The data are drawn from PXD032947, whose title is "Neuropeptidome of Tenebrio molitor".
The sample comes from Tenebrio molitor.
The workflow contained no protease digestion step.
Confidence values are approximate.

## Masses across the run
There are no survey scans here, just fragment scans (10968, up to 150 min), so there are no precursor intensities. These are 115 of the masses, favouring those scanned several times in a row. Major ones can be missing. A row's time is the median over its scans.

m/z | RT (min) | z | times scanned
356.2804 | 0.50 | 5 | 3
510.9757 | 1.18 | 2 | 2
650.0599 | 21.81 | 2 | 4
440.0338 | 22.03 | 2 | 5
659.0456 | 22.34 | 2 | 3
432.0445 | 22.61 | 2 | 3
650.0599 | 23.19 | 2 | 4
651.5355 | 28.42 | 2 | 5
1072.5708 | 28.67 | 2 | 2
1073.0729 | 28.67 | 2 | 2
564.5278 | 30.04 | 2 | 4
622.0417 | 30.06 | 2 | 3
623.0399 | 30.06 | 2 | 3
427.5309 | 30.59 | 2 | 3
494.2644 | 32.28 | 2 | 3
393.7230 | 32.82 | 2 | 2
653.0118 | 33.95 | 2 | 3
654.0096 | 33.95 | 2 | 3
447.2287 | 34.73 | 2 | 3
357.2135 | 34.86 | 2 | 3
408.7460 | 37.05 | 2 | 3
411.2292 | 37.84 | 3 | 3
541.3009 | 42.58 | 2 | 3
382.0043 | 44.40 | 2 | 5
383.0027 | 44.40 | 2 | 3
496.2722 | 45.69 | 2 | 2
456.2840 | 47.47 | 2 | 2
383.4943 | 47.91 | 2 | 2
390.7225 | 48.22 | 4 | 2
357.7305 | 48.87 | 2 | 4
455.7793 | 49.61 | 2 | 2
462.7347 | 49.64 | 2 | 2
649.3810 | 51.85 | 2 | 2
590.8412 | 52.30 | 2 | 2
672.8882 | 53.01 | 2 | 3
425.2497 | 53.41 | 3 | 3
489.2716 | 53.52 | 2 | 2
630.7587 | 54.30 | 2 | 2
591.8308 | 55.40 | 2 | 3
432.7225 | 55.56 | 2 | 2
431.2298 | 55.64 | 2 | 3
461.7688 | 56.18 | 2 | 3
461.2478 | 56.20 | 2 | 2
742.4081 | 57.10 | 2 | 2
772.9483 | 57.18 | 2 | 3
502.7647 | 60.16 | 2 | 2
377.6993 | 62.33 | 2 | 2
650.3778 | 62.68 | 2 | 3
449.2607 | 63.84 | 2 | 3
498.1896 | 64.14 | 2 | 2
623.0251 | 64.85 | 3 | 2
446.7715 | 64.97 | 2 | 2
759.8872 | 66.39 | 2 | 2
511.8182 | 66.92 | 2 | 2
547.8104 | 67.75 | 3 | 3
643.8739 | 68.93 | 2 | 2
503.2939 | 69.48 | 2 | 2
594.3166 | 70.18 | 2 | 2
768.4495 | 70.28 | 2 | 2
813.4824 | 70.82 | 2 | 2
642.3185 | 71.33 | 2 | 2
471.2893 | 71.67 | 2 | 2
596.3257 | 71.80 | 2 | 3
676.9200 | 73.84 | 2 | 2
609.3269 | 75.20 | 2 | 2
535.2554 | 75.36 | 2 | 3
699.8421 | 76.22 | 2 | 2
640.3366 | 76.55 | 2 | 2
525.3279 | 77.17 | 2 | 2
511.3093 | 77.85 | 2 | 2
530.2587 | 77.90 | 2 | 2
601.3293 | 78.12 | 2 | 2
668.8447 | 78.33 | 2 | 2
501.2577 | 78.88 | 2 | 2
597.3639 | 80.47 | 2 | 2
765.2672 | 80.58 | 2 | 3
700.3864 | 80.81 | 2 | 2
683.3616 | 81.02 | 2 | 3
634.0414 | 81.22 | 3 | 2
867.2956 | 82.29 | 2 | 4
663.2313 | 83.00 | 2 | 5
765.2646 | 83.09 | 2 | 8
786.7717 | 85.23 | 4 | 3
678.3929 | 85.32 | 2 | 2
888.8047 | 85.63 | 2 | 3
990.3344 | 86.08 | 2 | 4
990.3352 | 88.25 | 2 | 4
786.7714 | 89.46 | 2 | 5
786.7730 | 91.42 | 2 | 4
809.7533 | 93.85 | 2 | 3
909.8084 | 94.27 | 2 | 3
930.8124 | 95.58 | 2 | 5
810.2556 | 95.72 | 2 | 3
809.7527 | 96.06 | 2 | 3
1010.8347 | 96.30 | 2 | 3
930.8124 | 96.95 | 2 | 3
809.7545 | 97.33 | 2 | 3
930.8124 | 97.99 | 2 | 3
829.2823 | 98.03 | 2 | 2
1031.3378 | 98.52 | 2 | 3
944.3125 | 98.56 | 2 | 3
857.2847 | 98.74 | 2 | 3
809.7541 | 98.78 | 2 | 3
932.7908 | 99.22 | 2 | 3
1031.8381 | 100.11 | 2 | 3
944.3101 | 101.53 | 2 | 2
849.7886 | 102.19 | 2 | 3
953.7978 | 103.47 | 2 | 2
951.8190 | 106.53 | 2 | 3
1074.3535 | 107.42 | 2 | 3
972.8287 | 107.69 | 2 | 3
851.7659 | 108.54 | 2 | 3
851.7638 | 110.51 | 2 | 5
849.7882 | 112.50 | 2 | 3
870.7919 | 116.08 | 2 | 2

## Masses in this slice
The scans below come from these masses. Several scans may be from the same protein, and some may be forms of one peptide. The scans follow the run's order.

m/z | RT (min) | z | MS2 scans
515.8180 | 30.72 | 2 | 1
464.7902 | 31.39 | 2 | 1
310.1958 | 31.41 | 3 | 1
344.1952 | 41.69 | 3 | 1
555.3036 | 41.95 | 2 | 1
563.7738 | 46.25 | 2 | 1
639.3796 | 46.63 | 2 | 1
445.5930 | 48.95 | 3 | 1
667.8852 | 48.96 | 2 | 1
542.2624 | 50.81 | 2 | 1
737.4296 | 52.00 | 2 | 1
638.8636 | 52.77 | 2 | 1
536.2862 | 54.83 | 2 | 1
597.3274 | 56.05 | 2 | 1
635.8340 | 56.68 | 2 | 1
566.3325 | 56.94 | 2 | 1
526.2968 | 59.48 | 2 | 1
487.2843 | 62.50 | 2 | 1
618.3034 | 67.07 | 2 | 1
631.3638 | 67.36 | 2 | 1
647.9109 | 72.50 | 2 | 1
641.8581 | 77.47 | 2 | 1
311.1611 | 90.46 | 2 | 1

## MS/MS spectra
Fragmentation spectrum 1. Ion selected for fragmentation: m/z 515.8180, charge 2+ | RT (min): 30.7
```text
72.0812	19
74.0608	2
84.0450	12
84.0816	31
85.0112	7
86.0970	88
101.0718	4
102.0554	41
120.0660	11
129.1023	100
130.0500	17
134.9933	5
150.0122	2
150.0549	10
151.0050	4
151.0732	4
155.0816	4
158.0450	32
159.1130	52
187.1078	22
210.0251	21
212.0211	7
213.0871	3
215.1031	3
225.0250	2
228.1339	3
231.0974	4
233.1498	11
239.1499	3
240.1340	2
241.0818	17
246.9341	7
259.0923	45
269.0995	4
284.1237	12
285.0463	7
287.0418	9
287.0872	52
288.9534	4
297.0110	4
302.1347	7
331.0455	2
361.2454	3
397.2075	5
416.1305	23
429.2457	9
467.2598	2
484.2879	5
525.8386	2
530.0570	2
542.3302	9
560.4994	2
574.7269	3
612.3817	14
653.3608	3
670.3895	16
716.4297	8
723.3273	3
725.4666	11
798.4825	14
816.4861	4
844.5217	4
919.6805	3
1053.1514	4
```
Assignment: SVKNIQKIT 99%
Source protein: ATP synthase subunit gamma (GEV33_011187, A0A8J6HBT0)
Interpreted peaks:
120.07: y1+
233.15: y2+
361.25: y3+
716.43: y6+
844.52: y7+
187.11: b2+
429.25: b4+
542.33: b5+
670.39: b6+
798.48: b7+
102.06: y1-H2O+
653.36: b6-NH3+
159.11: a2+
484.29: internal-KNIQ
72.08: imm. V
74.06: imm. T
84.05: imm. Q-NH3
84.08: imm. K-NH3
86.10: imm. L/I
101.07: imm. Q

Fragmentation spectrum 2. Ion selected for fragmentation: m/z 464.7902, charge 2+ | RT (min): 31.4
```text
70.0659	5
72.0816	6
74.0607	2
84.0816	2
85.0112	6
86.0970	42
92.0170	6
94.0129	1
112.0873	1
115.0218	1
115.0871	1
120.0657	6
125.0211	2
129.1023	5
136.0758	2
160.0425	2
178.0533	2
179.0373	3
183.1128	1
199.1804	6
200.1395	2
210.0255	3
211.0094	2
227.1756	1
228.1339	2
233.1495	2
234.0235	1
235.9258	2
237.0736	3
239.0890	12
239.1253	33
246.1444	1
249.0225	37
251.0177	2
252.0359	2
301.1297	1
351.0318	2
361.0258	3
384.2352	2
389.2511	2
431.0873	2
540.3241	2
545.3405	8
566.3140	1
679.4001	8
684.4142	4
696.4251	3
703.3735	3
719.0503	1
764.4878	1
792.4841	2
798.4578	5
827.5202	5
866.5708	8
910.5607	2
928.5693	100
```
Assignment: LNRGVRLT 99%
Source protein: ATP synthase subunit alpha (GEV33_002943, A0A8J6LEG5)
Interpreted peaks:
120.07: y1+
233.15: y2+
389.25: y3+
545.34: y5+
228.13: b2+
384.24: b3+
540.32: b5+
696.43: b6+
684.41: y6-NH3+
798.46: y7-NH3+
679.40: b6-NH3+
792.48: b7-NH3+
200.14: a2+
928.57: parent+
72.08: imm. V
74.06: imm. T
86.10: imm. L/I
112.09: imm. R-NH3

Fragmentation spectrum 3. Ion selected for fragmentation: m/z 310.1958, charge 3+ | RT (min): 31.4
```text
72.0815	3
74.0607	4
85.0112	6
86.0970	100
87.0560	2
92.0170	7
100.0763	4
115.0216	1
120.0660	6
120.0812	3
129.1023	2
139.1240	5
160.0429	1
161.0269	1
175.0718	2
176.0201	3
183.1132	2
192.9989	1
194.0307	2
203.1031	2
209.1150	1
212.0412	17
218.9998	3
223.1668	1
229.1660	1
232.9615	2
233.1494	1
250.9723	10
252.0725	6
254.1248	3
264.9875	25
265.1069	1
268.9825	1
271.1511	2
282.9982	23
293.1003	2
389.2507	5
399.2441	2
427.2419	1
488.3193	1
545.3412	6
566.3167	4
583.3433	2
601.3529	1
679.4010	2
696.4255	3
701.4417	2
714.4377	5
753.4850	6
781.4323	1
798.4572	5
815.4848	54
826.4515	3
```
The same neutral mass as scan 2, at another charge and at about the same time. The peaks in common include that scan's b6+, y1+, y2+, y3+ and y5+.
Assignment: LNRGVRLT 99%
Source protein: ATP synthase subunit alpha (GEV33_002943, A0A8J6LEG5)
Interpreted peaks:
120.07: y1+
233.15: y2+
389.25: y3+
488.32: y4+
545.34: y5+
701.44: y6+
815.48: y7+
696.43: b6+
798.46: y7-NH3+
399.24: y7-H2O++
679.40: b6-NH3+
271.15: internal-NR
427.24: internal-NRGV
72.08: imm. V
74.06: imm. T
86.10: imm. L/I
87.06: imm. N

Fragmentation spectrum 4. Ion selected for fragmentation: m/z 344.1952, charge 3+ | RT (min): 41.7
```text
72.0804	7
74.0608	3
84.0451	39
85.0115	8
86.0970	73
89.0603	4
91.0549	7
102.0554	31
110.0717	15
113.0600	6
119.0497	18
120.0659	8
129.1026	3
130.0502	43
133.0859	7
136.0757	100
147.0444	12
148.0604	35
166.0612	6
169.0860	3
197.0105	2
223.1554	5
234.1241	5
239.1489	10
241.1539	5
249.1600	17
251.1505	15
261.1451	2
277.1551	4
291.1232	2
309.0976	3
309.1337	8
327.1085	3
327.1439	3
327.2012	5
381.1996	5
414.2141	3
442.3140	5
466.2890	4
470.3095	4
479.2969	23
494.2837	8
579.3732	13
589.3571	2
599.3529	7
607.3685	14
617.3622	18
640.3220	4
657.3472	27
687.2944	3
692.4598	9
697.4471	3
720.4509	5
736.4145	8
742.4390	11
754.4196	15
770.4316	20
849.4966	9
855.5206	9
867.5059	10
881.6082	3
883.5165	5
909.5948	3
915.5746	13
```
Assignment: YLHSRLLE 99%
Source protein: ATP synthase subunit alpha (GEV33_002943, A0A8J6LEG5)
Interpreted peaks:
148.06: y1+
261.15: y2+
617.36: y5+
754.42: y6+
867.51: y7+
277.16: b2+
414.21: b3+
657.35: b5+
770.43: b6+
883.52: b7+
130.05: y1-H2O+
599.35: y5-H2O+
736.41: y6-H2O+
849.50: y7-H2O+
640.32: b5-NH3+
249.16: a2+
742.44: a6+
855.52: a7+
223.16: internal-LH-CO
251.15: internal-LH
381.20: internal-HSR
470.31: internal-SRLL
494.28: internal-LHSR
84.05: imm. E-H2O
86.10: imm. L/I
102.06: imm. E
110.07: imm. H
136.08: imm. Y

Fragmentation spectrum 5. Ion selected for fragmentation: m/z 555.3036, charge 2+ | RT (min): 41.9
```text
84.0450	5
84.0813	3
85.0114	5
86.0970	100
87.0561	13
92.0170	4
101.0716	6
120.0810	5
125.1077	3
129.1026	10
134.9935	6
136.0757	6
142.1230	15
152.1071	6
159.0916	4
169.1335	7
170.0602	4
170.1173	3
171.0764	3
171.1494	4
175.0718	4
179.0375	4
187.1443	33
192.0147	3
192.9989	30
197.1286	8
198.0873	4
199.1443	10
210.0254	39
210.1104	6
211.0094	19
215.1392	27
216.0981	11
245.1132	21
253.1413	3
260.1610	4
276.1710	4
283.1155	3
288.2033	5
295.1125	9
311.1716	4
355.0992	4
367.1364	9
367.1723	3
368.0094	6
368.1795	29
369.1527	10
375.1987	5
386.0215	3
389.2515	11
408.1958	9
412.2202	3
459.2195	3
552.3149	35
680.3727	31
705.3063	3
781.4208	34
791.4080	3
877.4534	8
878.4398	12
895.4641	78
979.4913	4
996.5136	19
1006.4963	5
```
Assignment: LTNTQYTRL 99%
Source protein: Very long-chain specific acyl-CoA dehydrogenase, mitochondrial (GEV33_002332, A0A8J6HVT5)
Interpreted peaks:
288.20: y2+
389.25: y3+
552.31: y4+
680.37: y5+
781.42: y6+
895.46: y7+
996.51: y8+
215.14: b2+
877.45: y7-H2O+
878.44: y7-NH3+
979.49: y8-NH3+
197.13: b2-H2O+
311.17: b3-H2O+
412.22: b4-H2O+
187.14: a2+
198.09: internal-TN-H2O
216.10: internal-TN
84.05: imm. Q-NH3
86.10: imm. L/I
87.06: imm. N
101.07: imm. Q
136.08: imm. Y

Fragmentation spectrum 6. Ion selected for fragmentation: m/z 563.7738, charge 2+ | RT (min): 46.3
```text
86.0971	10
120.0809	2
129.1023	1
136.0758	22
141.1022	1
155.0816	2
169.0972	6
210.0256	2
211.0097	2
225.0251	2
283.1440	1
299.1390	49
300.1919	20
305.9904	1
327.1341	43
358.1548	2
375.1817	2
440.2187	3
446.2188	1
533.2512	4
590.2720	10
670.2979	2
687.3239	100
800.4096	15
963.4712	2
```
Assignment: YYLPGSAPCR 99%
Source protein: Glutathione S-transferase delta (GSTd1, A0A077CXE3)
Interpreted peaks:
375.18: y3+
446.22: y4+
533.25: y5+
590.27: y6+
687.32: y7+
800.41: y8+
963.47: y9+
327.13: b2+
440.22: b3+
358.15: y3-NH3+
670.30: y7-NH3+
299.14: a2+
141.10: internal-AP-CO
155.08: internal-PG
169.10: internal-AP
86.10: imm. L/I
136.08: imm. Y

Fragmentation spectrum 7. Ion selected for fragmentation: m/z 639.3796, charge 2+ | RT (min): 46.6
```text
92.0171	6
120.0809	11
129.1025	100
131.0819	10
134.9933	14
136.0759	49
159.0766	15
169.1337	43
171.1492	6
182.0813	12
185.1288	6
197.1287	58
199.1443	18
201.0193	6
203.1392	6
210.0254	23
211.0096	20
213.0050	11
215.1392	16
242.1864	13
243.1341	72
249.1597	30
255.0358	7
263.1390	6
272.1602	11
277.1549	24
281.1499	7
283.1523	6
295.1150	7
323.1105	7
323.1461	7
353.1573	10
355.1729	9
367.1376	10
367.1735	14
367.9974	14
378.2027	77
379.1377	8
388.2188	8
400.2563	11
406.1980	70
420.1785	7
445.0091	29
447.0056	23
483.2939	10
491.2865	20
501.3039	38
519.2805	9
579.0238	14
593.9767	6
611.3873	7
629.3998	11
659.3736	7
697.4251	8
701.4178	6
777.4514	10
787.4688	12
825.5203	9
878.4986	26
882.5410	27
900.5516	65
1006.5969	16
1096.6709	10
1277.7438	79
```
Assignment: SAIKTSAKLPVY 99%
Source protein: ATP synthase subunit gamma (GEV33_011187, A0A8J6HBT0)
Interpreted peaks:
182.08: y1+
281.15: y2+
378.20: y3+
491.29: y4+
777.45: y7+
878.50: y8+
1006.60: y9+
159.08: b2+
272.16: b3+
400.26: b4+
501.30: b5+
659.37: b7+
787.47: b8+
900.55: b9+
1096.67: b11+
263.14: y2-H2O+
483.29: b5-H2O+
882.54: b9-H2O+
131.08: a2+
1277.74: parent+
388.22: internal-KTSA
136.08: imm. Y

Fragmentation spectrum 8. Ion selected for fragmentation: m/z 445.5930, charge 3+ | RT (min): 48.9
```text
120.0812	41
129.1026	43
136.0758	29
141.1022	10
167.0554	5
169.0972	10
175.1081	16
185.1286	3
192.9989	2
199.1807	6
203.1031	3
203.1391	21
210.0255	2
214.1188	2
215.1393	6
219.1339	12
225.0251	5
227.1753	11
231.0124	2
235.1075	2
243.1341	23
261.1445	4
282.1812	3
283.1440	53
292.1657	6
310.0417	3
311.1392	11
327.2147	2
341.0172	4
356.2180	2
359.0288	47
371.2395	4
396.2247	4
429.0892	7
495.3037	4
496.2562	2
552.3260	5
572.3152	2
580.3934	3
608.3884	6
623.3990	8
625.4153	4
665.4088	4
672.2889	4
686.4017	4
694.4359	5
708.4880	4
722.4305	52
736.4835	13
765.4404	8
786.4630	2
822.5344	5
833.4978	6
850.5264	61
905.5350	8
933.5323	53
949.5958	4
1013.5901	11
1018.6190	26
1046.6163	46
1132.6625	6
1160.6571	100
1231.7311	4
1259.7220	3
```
Assignment: FYKGIRPAINVG 99%
Source protein: ATP synthase subunit alpha (GEV33_002943, A0A8J6LEG5)
Interpreted peaks:
175.11: y2+
311.14: b2+
496.26: b4+
765.44: b6+
933.53: b8+
1046.62: b9+
1160.66: b10+
1259.72: b11+
572.32: b10-NH3++
283.14: a2+
905.54: a8+
1018.62: a9+
1132.66: a10+
1231.73: a11+
141.10: internal-PA-CO
169.10: internal-PA
185.13: internal-AI
214.12: internal-NV
282.18: internal-PAI
292.17: internal-YK
327.21: internal-GIR
396.22: internal-PAIN
120.08: imm. F
136.08: imm. Y

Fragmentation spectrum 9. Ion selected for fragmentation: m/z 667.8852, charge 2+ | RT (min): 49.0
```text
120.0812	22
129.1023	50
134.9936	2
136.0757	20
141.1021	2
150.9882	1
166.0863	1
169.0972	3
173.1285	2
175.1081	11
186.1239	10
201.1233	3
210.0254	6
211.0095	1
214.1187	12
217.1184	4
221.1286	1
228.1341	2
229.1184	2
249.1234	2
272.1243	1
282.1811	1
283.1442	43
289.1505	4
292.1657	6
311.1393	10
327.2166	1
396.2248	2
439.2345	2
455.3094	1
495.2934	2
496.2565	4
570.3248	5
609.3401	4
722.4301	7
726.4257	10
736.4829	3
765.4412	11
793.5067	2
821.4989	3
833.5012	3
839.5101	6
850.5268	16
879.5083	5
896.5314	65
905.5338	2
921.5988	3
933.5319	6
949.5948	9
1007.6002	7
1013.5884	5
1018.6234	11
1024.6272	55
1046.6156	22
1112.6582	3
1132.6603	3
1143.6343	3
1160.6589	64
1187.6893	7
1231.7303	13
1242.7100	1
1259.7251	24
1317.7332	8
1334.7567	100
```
Same neutral mass as scan 8, at another charge and at about the same time. Shared peaks include that scan's b2+, b4+, b6+, b8+, b9+, b10+, b11+ and y2+.
Assignment: FYKGIRPAINVG 99%
Source protein: ATP synthase subunit alpha (GEV33_002943, A0A8J6LEG5)
Interpreted peaks:
175.11: y2+
289.15: y3+
570.32: y6+
726.43: y7+
839.51: y8+
896.53: y9+
1024.63: y10+
1187.69: y11+
311.14: b2+
439.23: b3+
496.26: b4+
609.34: b5+
765.44: b6+
933.53: b8+
1046.62: b9+
1160.66: b10+
1259.73: b11+
272.12: y3-NH3+
879.51: y9-NH3+
1007.60: y10-NH3+
1143.63: b10-NH3+
1242.71: b11-NH3+
283.14: a2+
905.53: a8+
1018.62: a9+
1132.66: a10+
1231.73: a11+
1334.76: parent+
141.10: internal-PA-CO
169.10: internal-PA
186.12: internal-KG
214.12: internal-NV
228.13: internal-IN
282.18: internal-PAI
292.17: internal-YK
327.22: internal-GIR
396.22: internal-PAIN
455.31: internal-KGIR
495.29: internal-PAINV
120.08: imm. F
136.08: imm. Y

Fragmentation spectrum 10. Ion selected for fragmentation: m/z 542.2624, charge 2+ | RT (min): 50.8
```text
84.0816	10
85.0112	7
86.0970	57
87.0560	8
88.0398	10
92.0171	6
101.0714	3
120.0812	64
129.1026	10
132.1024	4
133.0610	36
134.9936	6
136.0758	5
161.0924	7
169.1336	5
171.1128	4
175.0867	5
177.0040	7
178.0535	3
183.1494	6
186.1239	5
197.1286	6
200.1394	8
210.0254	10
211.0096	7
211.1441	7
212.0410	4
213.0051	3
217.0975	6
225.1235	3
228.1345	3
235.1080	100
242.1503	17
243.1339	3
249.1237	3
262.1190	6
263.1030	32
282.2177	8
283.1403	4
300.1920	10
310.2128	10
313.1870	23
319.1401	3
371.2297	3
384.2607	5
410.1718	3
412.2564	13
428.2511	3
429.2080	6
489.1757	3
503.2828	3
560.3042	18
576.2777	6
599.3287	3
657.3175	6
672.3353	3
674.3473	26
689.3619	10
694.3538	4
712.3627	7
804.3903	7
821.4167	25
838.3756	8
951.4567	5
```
Assignment: DFFNGKELN 99%
Source protein: Heat shock 70 kDa protein cognate 4 (GEV33_012327, A0A8J6H9Z3)
Interpreted peaks:
133.06: y1+
503.28: y4+
560.30: y5+
674.35: y6+
821.42: y7+
263.10: b2+
410.17: b3+
838.38: b7+
951.46: b8+
228.13: y2-H2O+
657.32: y6-NH3+
804.39: y7-NH3+
88.04: a1+
235.11: a2+
186.12: internal-GK
225.12: internal-EL-H2O
243.13: internal-EL
262.12: internal-FN
319.14: internal-FNG
371.23: internal-KEL
428.25: internal-GKEL
429.21: internal-NGKE
84.08: imm. K-NH3
86.10: imm. L/I
87.06: imm. N
120.08: imm. F

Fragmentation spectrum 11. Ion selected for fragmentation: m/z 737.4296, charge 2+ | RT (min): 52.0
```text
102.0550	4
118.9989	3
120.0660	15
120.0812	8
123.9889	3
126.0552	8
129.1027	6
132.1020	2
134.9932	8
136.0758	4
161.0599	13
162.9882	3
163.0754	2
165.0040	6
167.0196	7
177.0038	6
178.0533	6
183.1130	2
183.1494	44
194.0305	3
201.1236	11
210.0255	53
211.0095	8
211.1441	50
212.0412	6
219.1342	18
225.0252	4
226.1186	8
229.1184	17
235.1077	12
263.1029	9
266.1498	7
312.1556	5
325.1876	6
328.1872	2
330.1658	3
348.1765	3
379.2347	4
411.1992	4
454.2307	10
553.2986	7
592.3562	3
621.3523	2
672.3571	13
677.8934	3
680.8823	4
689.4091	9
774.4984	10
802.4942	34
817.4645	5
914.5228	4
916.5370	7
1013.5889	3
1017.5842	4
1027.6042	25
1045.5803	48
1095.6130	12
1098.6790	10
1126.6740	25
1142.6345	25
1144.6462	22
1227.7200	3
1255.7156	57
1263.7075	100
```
Assignment: IPPAPRGVPQIEVT 98%
Source protein: Heat shock 70 kDa protein cognate 4 (GEV33_012327, A0A8J6H9Z3)
Interpreted peaks:
120.07: y1+
219.13: y2+
348.18: y3+
1095.61: y10+
1263.71: y12+
680.88: y13++
211.14: b2+
379.23: b4+
689.41: b7+
1013.59: b10+
1126.67: b11+
1255.72: b12+
677.89: b13++
102.06: y1-H2O+
201.12: y2-H2O+
330.17: y3-H2O+
183.15: a2+
1098.68: a11+
1227.72: a12+
226.12: internal-PQ
229.12: internal-EV
266.15: internal-PPA
325.19: internal-VPQ

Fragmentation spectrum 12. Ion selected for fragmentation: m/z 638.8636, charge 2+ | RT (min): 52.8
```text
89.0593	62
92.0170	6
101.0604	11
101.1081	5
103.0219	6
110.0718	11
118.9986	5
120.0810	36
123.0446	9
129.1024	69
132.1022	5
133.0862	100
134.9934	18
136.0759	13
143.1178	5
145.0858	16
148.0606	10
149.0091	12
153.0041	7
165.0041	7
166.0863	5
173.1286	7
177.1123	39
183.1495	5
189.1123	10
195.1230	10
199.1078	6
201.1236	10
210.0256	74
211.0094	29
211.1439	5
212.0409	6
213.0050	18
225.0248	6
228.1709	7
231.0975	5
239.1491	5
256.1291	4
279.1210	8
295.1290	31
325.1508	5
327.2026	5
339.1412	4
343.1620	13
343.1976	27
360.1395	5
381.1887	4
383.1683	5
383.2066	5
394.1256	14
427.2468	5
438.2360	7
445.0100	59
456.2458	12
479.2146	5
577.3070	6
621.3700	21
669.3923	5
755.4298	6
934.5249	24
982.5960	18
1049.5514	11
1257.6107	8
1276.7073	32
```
Assignment: KVDPTKITVFE 99%
Source protein: ATP synthase subunit alpha (GEV33_002943, A0A8J6LEG5)
Interpreted peaks:
148.06: y1+
295.13: y2+
934.52: y8+
1049.55: y9+
228.17: b2+
343.20: b3+
669.39: b6+
982.60: b9+
211.14: b2-NH3+
101.11: a1+
1276.71: parent+
120.08: imm. F

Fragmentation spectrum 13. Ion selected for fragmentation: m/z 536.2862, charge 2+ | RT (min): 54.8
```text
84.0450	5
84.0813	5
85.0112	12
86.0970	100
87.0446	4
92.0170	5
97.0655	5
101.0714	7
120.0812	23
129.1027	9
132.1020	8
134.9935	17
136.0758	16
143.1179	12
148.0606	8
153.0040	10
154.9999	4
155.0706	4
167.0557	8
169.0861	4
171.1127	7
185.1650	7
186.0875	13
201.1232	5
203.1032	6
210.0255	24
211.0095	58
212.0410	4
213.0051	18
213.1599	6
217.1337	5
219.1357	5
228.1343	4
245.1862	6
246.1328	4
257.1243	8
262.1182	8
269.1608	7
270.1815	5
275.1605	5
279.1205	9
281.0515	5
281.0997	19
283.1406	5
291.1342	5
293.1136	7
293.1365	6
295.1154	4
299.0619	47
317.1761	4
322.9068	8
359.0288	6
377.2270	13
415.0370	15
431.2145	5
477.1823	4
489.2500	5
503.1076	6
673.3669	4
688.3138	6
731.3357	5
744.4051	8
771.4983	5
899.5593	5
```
Assignment: ANAAAYLQHL 99%
Source protein: Catenin delta-2 (GEV33_005693, A0A8J6HMF2)
Interpreted peaks:
132.10: y1+
269.16: y2+
673.37: y5+
744.41: y6+
186.09: b2+
257.12: b3+
84.05: imm. Q-NH3
86.10: imm. L/I
101.07: imm. Q
136.08: imm. Y

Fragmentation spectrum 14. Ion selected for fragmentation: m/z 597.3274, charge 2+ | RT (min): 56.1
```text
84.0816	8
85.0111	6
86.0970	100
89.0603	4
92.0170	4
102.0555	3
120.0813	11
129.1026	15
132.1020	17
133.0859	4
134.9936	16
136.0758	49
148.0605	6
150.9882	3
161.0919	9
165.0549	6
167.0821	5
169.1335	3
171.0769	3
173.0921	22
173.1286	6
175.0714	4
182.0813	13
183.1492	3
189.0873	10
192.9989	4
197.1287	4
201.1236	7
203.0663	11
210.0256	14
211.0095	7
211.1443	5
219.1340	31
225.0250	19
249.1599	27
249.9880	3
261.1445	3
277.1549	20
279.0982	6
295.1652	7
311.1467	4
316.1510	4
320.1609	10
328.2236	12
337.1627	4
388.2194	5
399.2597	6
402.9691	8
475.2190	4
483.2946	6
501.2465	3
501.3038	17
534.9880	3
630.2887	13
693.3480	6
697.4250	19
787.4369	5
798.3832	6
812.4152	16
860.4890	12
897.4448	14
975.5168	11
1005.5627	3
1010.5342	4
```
Assignment: TSAKLPVYDSL 99%
Source protein: ATP synthase subunit gamma (GEV33_011187, A0A8J6HBT0)
Interpreted peaks:
132.10: y1+
219.13: y2+
693.35: y6+
1005.56: y9+
189.09: b2+
388.22: b4+
501.30: b5+
697.43: b7+
860.49: b8+
975.52: b9+
201.12: y2-H2O+
316.15: y3-H2O+
171.08: b2-H2O+
483.29: b5-H2O+
161.09: a2+
169.13: internal-PV-CO
175.07: internal-DS-CO
183.15: internal-LP-CO
197.13: internal-PV
203.07: internal-DS
211.14: internal-LP
279.10: internal-YD
475.22: internal-PVYD
84.08: imm. K-NH3
86.10: imm. L/I
136.08: imm. Y

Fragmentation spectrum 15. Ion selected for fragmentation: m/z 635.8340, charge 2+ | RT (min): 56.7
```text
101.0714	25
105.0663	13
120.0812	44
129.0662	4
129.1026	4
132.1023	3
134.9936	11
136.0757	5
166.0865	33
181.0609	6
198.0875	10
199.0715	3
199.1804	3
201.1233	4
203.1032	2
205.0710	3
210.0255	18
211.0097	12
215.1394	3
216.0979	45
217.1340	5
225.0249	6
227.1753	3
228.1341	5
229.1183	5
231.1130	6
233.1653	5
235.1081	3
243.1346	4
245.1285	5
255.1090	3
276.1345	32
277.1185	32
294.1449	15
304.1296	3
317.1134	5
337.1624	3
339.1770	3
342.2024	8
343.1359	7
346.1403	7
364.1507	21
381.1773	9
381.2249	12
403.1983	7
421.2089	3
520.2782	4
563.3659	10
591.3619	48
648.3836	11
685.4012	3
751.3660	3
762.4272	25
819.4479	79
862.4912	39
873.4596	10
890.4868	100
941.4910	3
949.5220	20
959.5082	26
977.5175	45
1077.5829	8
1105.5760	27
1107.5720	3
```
Assignment: [-17.0265]-QIRPIGNGASQF 99%
Source protein: ATP synthase subunit gamma (GEV33_011187, A0A8J6HBT0)
Interpreted peaks:
166.09: y1+
294.14: y2+
381.18: y3+
381.22: b3+
591.36: b5+
648.38: b6+
762.43: b7+
819.45: b8+
890.49: b9+
977.52: b10+
1105.58: b11+
276.13: y2-H2O+
277.12: y2-NH3+
364.15: y3-NH3+
873.46: b9-NH3+
959.51: b10-H2O+
563.37: a5+
862.49: a9+
949.52: a10+
1077.58: a11+
129.07: internal-GA
198.09: internal-SQ-H2O
216.10: internal-SQ
101.07: imm. Q
120.08: imm. F

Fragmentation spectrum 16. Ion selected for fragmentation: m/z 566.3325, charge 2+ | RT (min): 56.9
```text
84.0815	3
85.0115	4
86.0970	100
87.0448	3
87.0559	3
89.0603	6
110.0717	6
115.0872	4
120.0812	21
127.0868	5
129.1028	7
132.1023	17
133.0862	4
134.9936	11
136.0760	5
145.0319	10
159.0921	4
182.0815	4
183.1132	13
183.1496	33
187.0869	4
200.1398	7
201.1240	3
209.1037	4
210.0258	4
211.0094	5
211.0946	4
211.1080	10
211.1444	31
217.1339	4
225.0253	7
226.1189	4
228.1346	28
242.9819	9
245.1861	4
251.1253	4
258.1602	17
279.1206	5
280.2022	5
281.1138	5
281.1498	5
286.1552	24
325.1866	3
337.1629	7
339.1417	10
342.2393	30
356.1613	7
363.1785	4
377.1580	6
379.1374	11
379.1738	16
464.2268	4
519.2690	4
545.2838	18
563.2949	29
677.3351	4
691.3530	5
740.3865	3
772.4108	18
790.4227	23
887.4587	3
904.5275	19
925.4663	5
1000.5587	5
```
Assignment: LNPQHTVPIL 99%
Source protein: Uncharacterized protein (GEV33_013733, A0A8J6L6A7)
Interpreted peaks:
132.10: y1+
245.19: y2+
342.24: y3+
904.53: y8+
228.13: b2+
325.19: b3+
691.35: b6+
790.42: b7+
1000.56: b9+
211.11: b2-NH3+
772.41: b7-H2O+
200.14: a2+
183.11: internal-TV-H2O
183.15: internal-PI-CO
201.12: internal-TV
211.14: internal-PI
226.12: internal-PQ
363.18: internal-PQH
464.23: internal-PQHT
563.29: internal-PQHTV
86.10: imm. L/I
87.06: imm. N
110.07: imm. H

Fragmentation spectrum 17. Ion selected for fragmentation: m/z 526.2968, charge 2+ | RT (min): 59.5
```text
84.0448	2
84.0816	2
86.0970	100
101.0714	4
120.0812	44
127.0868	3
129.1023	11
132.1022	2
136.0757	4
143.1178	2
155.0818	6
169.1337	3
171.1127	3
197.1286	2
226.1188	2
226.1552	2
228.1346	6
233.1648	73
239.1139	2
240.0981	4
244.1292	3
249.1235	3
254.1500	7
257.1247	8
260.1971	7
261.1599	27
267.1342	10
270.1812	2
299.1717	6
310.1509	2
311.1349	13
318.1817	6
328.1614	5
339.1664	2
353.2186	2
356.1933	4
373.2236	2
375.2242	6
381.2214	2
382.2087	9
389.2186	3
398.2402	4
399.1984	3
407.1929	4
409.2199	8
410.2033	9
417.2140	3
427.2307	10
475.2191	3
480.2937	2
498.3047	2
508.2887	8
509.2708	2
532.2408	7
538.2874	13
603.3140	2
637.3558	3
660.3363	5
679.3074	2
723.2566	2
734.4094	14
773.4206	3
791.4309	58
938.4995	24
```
Assignment: IFGPVYDKL 99%
Source protein: SGNH hydrolase-type esterase domain-containing protein (GEV33_012050, A0A8J6LFG6)
Interpreted peaks:
132.10: y1+
260.20: y2+
375.22: y3+
538.29: y4+
637.36: y5+
734.41: y6+
791.43: y7+
938.50: y8+
261.16: b2+
318.18: b3+
773.42: y7-H2O+
233.16: a2+
127.09: internal-GP-CO
155.08: internal-GP
169.13: internal-PV-CO
197.13: internal-PV
244.13: internal-DK
254.15: internal-GPV
407.19: internal-YDK
417.21: internal-GPVY
475.22: internal-PVYD
603.31: internal-PVYDK
84.08: imm. K-NH3
86.10: imm. L/I
120.08: imm. F
136.08: imm. Y

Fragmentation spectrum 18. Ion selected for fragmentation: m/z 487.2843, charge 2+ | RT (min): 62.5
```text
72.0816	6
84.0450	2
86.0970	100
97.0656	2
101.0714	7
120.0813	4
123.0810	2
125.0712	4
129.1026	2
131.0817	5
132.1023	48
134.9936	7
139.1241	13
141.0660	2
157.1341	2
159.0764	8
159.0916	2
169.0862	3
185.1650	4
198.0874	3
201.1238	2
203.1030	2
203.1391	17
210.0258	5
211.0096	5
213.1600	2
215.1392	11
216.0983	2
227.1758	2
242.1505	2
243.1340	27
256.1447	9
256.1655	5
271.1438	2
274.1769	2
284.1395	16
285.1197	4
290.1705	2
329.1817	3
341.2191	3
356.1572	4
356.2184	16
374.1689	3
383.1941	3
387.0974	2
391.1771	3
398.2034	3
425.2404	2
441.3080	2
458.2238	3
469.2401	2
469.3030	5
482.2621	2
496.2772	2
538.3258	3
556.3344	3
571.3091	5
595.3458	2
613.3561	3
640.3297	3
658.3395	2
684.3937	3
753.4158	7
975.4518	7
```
Assignment: IEIISGASAL 99%
Source protein: ATP synthase subunit gamma (GEV33_011187, A0A8J6HBT0)
Interpreted peaks:
132.10: y1+
203.14: y2+
290.17: y3+
243.13: b2+
356.22: b3+
469.30: b4+
556.33: b5+
613.36: b6+
684.39: b7+
538.33: b5-H2O+
595.35: b6-H2O+
753.42: b8-H2O+
215.14: a2+
441.31: a4+
131.08: internal-AS-CO
141.07: internal-AS-H2O
159.08: internal-AS
198.09: internal-SGA-H2O
201.12: internal-IS
216.10: internal-SGA
227.18: internal-II
329.18: internal-ISGA
84.05: imm. E-H2O
86.10: imm. L/I

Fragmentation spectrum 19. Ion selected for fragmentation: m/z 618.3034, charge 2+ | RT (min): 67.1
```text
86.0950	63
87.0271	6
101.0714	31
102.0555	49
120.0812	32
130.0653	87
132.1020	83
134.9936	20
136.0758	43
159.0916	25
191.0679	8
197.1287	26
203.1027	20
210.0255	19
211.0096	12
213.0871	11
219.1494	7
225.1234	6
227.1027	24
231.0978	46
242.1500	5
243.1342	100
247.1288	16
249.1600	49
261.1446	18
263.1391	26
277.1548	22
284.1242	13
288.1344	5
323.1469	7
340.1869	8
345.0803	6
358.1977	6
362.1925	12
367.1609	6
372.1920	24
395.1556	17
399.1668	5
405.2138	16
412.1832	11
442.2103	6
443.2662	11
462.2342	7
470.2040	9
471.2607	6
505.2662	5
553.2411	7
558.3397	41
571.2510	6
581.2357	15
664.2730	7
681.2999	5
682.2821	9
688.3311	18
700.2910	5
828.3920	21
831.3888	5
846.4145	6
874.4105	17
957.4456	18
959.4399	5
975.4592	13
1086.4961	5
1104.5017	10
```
Assignment: YLQGPEWTEL 99%
Source protein: Cockroach allergen-like protein (Q7YZB8)
Interpreted peaks:
132.10: y1+
261.14: y2+
362.19: y3+
831.39: y7+
959.44: y8+
277.15: b2+
405.21: b3+
462.23: b4+
688.33: b6+
874.41: b7+
975.46: b8+
1104.50: b9+
243.13: y2-H2O+
957.45: b8-H2O+
1086.50: b9-H2O+
249.16: a2+
846.41: a7+
203.10: internal-TE-CO
213.09: internal-TE-H2O
227.10: internal-PE
231.10: internal-TE
242.15: internal-LQ
284.12: internal-GPE
288.13: internal-WT
412.18: internal-QGPE
470.20: internal-GPEW
86.10: imm. L/I
101.07: imm. Q
102.06: imm. E
136.08: imm. Y
159.09: imm. W

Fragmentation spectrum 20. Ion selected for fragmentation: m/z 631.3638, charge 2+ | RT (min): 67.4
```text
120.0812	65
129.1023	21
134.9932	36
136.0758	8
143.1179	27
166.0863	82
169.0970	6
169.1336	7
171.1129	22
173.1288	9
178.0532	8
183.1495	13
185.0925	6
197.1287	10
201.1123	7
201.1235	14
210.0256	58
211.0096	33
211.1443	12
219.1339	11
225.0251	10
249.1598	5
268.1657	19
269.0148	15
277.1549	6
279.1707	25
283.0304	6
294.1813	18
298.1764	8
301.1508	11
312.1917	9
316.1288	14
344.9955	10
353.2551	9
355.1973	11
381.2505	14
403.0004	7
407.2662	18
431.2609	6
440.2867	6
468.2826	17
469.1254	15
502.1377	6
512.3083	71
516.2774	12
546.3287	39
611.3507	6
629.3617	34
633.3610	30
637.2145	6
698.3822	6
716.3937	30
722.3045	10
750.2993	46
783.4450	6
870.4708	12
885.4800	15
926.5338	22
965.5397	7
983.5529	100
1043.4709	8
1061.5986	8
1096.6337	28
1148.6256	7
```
Assignment: ISKSNVSPLGLF 99%
Source protein: Vitellogenin (GEV33_007113, A0A8J6HJW5)
Interpreted peaks:
166.09: y1+
279.17: y2+
546.33: y5+
633.36: y6+
1061.60: y10+
1148.63: y11+
201.12: b2+
629.36: b6+
716.39: b7+
926.53: b9+
983.55: b10+
1096.63: b11+
312.19: b3-NH3+
611.35: b6-H2O+
698.38: b7-H2O+
965.54: b10-H2O+
173.13: a2+
143.12: internal-LG-CO
171.11: internal-LG
183.15: internal-PL-CO
185.09: internal-SP
211.14: internal-PL
268.17: internal-PLG
298.18: internal-SPL
301.15: internal-SNV
355.20: internal-SPLG
381.25: internal-PLGL
120.08: imm. F

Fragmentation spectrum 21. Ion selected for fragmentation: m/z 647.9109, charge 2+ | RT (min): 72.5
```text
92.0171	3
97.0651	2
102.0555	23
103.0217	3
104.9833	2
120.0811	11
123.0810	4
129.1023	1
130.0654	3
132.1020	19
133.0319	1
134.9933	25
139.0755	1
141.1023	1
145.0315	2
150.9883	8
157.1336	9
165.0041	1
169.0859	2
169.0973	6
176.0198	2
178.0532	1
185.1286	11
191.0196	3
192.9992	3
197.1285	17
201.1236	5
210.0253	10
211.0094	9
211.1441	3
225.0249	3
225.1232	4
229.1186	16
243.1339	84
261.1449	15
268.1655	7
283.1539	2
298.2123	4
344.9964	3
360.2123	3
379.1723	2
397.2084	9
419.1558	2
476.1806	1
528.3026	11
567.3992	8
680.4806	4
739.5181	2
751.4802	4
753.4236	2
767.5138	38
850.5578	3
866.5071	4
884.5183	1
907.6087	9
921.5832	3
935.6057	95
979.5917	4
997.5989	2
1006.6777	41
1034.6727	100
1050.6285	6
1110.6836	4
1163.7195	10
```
Assignment: LAILRISPAVEL 99%
Source protein: Uncharacterized protein (GEV33_004953, A0A8J6HPT1)
Interpreted peaks:
132.10: y1+
261.14: y2+
360.21: y3+
528.30: y5+
884.52: y8+
997.60: y9+
1110.68: y10+
185.13: b2+
298.21: b3+
567.40: b5+
680.48: b6+
767.51: b7+
935.61: b9+
1034.67: b10+
1163.72: b11+
243.13: y2-H2O+
866.51: y8-H2O+
979.59: y9-H2O+
157.13: a2+
739.52: a7+
907.61: a9+
1006.68: a10+
141.10: internal-PA-CO
169.10: internal-PA
201.12: internal-IS
229.12: internal-VE
268.17: internal-PAV
397.21: internal-PAVE
102.06: imm. E

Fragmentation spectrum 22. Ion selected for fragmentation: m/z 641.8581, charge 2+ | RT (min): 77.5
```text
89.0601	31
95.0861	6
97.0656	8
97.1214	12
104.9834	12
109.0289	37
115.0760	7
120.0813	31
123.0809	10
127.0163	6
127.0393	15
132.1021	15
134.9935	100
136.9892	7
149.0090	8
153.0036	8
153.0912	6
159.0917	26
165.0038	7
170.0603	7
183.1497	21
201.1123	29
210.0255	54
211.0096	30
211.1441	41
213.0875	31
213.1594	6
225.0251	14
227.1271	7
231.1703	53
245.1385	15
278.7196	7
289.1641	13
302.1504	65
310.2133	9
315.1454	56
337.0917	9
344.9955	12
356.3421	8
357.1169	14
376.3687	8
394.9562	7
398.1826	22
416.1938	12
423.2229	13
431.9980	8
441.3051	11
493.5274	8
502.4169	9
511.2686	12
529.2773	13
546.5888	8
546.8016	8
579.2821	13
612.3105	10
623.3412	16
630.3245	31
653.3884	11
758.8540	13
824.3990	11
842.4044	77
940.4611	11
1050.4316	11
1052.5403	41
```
Assignment: WQTITPDPLVL 99%
Source protein: Galectin domain-containing protein (GEV33_008451, A0A8J6LBI4)
Interpreted peaks:
132.10: y1+
231.17: y2+
441.31: y4+
653.39: y6+
315.15: b2+
416.19: b3+
529.28: b4+
630.32: b5+
842.40: b7+
1052.54: b9+
213.16: y2-H2O+
398.18: b3-H2O+
511.27: b4-H2O+
612.31: b5-H2O+
824.40: b7-H2O+
310.21: internal-PLV
423.22: internal-PDPL
159.09: imm. W

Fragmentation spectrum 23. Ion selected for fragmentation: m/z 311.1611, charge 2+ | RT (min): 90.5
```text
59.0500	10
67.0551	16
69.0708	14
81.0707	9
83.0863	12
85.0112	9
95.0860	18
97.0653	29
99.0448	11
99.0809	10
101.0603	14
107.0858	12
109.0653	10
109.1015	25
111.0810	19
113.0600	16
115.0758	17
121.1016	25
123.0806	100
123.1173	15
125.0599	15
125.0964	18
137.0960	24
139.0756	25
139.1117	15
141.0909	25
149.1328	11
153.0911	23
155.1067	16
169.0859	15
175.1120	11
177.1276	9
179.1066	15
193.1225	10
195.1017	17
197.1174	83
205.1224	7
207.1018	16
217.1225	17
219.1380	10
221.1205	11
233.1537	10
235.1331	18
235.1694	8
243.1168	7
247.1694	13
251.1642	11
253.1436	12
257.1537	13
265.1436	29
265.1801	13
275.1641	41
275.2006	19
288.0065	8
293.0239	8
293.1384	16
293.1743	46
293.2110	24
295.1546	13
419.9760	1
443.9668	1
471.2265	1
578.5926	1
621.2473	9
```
Assignment: no peptide assigned

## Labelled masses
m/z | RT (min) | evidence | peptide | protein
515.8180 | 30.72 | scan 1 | SVKNIQKIT | ATP synthase subunit gamma (A0A8J6HBT0)
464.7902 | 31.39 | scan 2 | LNRGVRLT | ATP synthase subunit alpha (A0A8J6LEG5)
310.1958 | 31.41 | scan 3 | LNRGVRLT | ATP synthase subunit alpha (A0A8J6LEG5)
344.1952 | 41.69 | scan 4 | YLHSRLLE | ATP synthase subunit alpha (A0A8J6LEG5)
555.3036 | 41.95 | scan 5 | LTNTQYTRL | Very long-chain specific acyl-CoA dehydrogenase, mitochondrial (A0A8J6HVT5)
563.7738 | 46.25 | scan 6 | YYLPGSAPCR | GSTd1
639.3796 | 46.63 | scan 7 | SAIKTSAKLPVY | ATP synthase subunit gamma (A0A8J6HBT0)
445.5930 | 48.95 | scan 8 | FYKGIRPAINVG | ATP synthase subunit alpha (A0A8J6LEG5)
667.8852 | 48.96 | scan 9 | FYKGIRPAINVG | ATP synthase subunit alpha (A0A8J6LEG5)
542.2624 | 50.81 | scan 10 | DFFNGKELN | Heat shock 70 kDa protein cognate 4 (A0A8J6H9Z3)
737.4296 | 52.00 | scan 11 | IPPAPRGVPQIEVT | Heat shock 70 kDa protein cognate 4 (A0A8J6H9Z3)
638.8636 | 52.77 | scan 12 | KVDPTKITVFE | ATP synthase subunit alpha (A0A8J6LEG5)
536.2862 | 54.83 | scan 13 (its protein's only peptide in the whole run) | ANAAAYLQHL | Catenin delta-2 (A0A8J6HMF2) (rests on one peptide)
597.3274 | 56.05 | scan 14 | TSAKLPVYDSL | ATP synthase subunit gamma (A0A8J6HBT0)
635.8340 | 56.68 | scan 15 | [-17.0265]-QIRPIGNGASQF | ATP synthase subunit gamma (A0A8J6HBT0)
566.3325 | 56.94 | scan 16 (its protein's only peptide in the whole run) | LNPQHTVPIL | Uncharacterized protein (A0A8J6L6A7) (rests on one peptide)
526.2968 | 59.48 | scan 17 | IFGPVYDKL | SGNH hydrolase-type esterase domain-containing protein (A0A8J6LFG6)
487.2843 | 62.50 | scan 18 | IEIISGASAL | ATP synthase subunit gamma (A0A8J6HBT0)
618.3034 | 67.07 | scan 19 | YLQGPEWTEL | Cockroach allergen-like protein (Q7YZB8)
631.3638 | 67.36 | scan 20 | ISKSNVSPLGLF | Vitellogenin (A0A8J6HJW5)
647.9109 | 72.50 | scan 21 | LAILRISPAVEL | Uncharacterized protein (A0A8J6HPT1)
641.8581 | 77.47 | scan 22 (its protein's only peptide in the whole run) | WQTITPDPLVL | Galectin domain-containing protein (A0A8J6LBI4) (rests on one peptide)
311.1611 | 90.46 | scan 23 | unassigned | -

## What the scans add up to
- Scans 1, 7, 14, 15 and 18: 5 peptides of ATP synthase subunit gamma (GEV33_011187, A0A8J6HBT0). These scans cover residues 37-45, 65-76, 204-218 and 285-294 of its 294 residues.
- Scans 2, 3, 4, 8, 9 and 12: 4 peptides of ATP synthase subunit alpha (GEV33_002943, A0A8J6LEG5). These scans cover residues 175-182, 232-243, 293-300 and 330-340 of its 571 residues.
- Scans 10 and 11: 2 peptides of Heat shock 70 kDa protein cognate 4 (GEV33_012327, A0A8J6H9Z3). These scans cover residues 806-814 and 918-931 of its 1104 residues.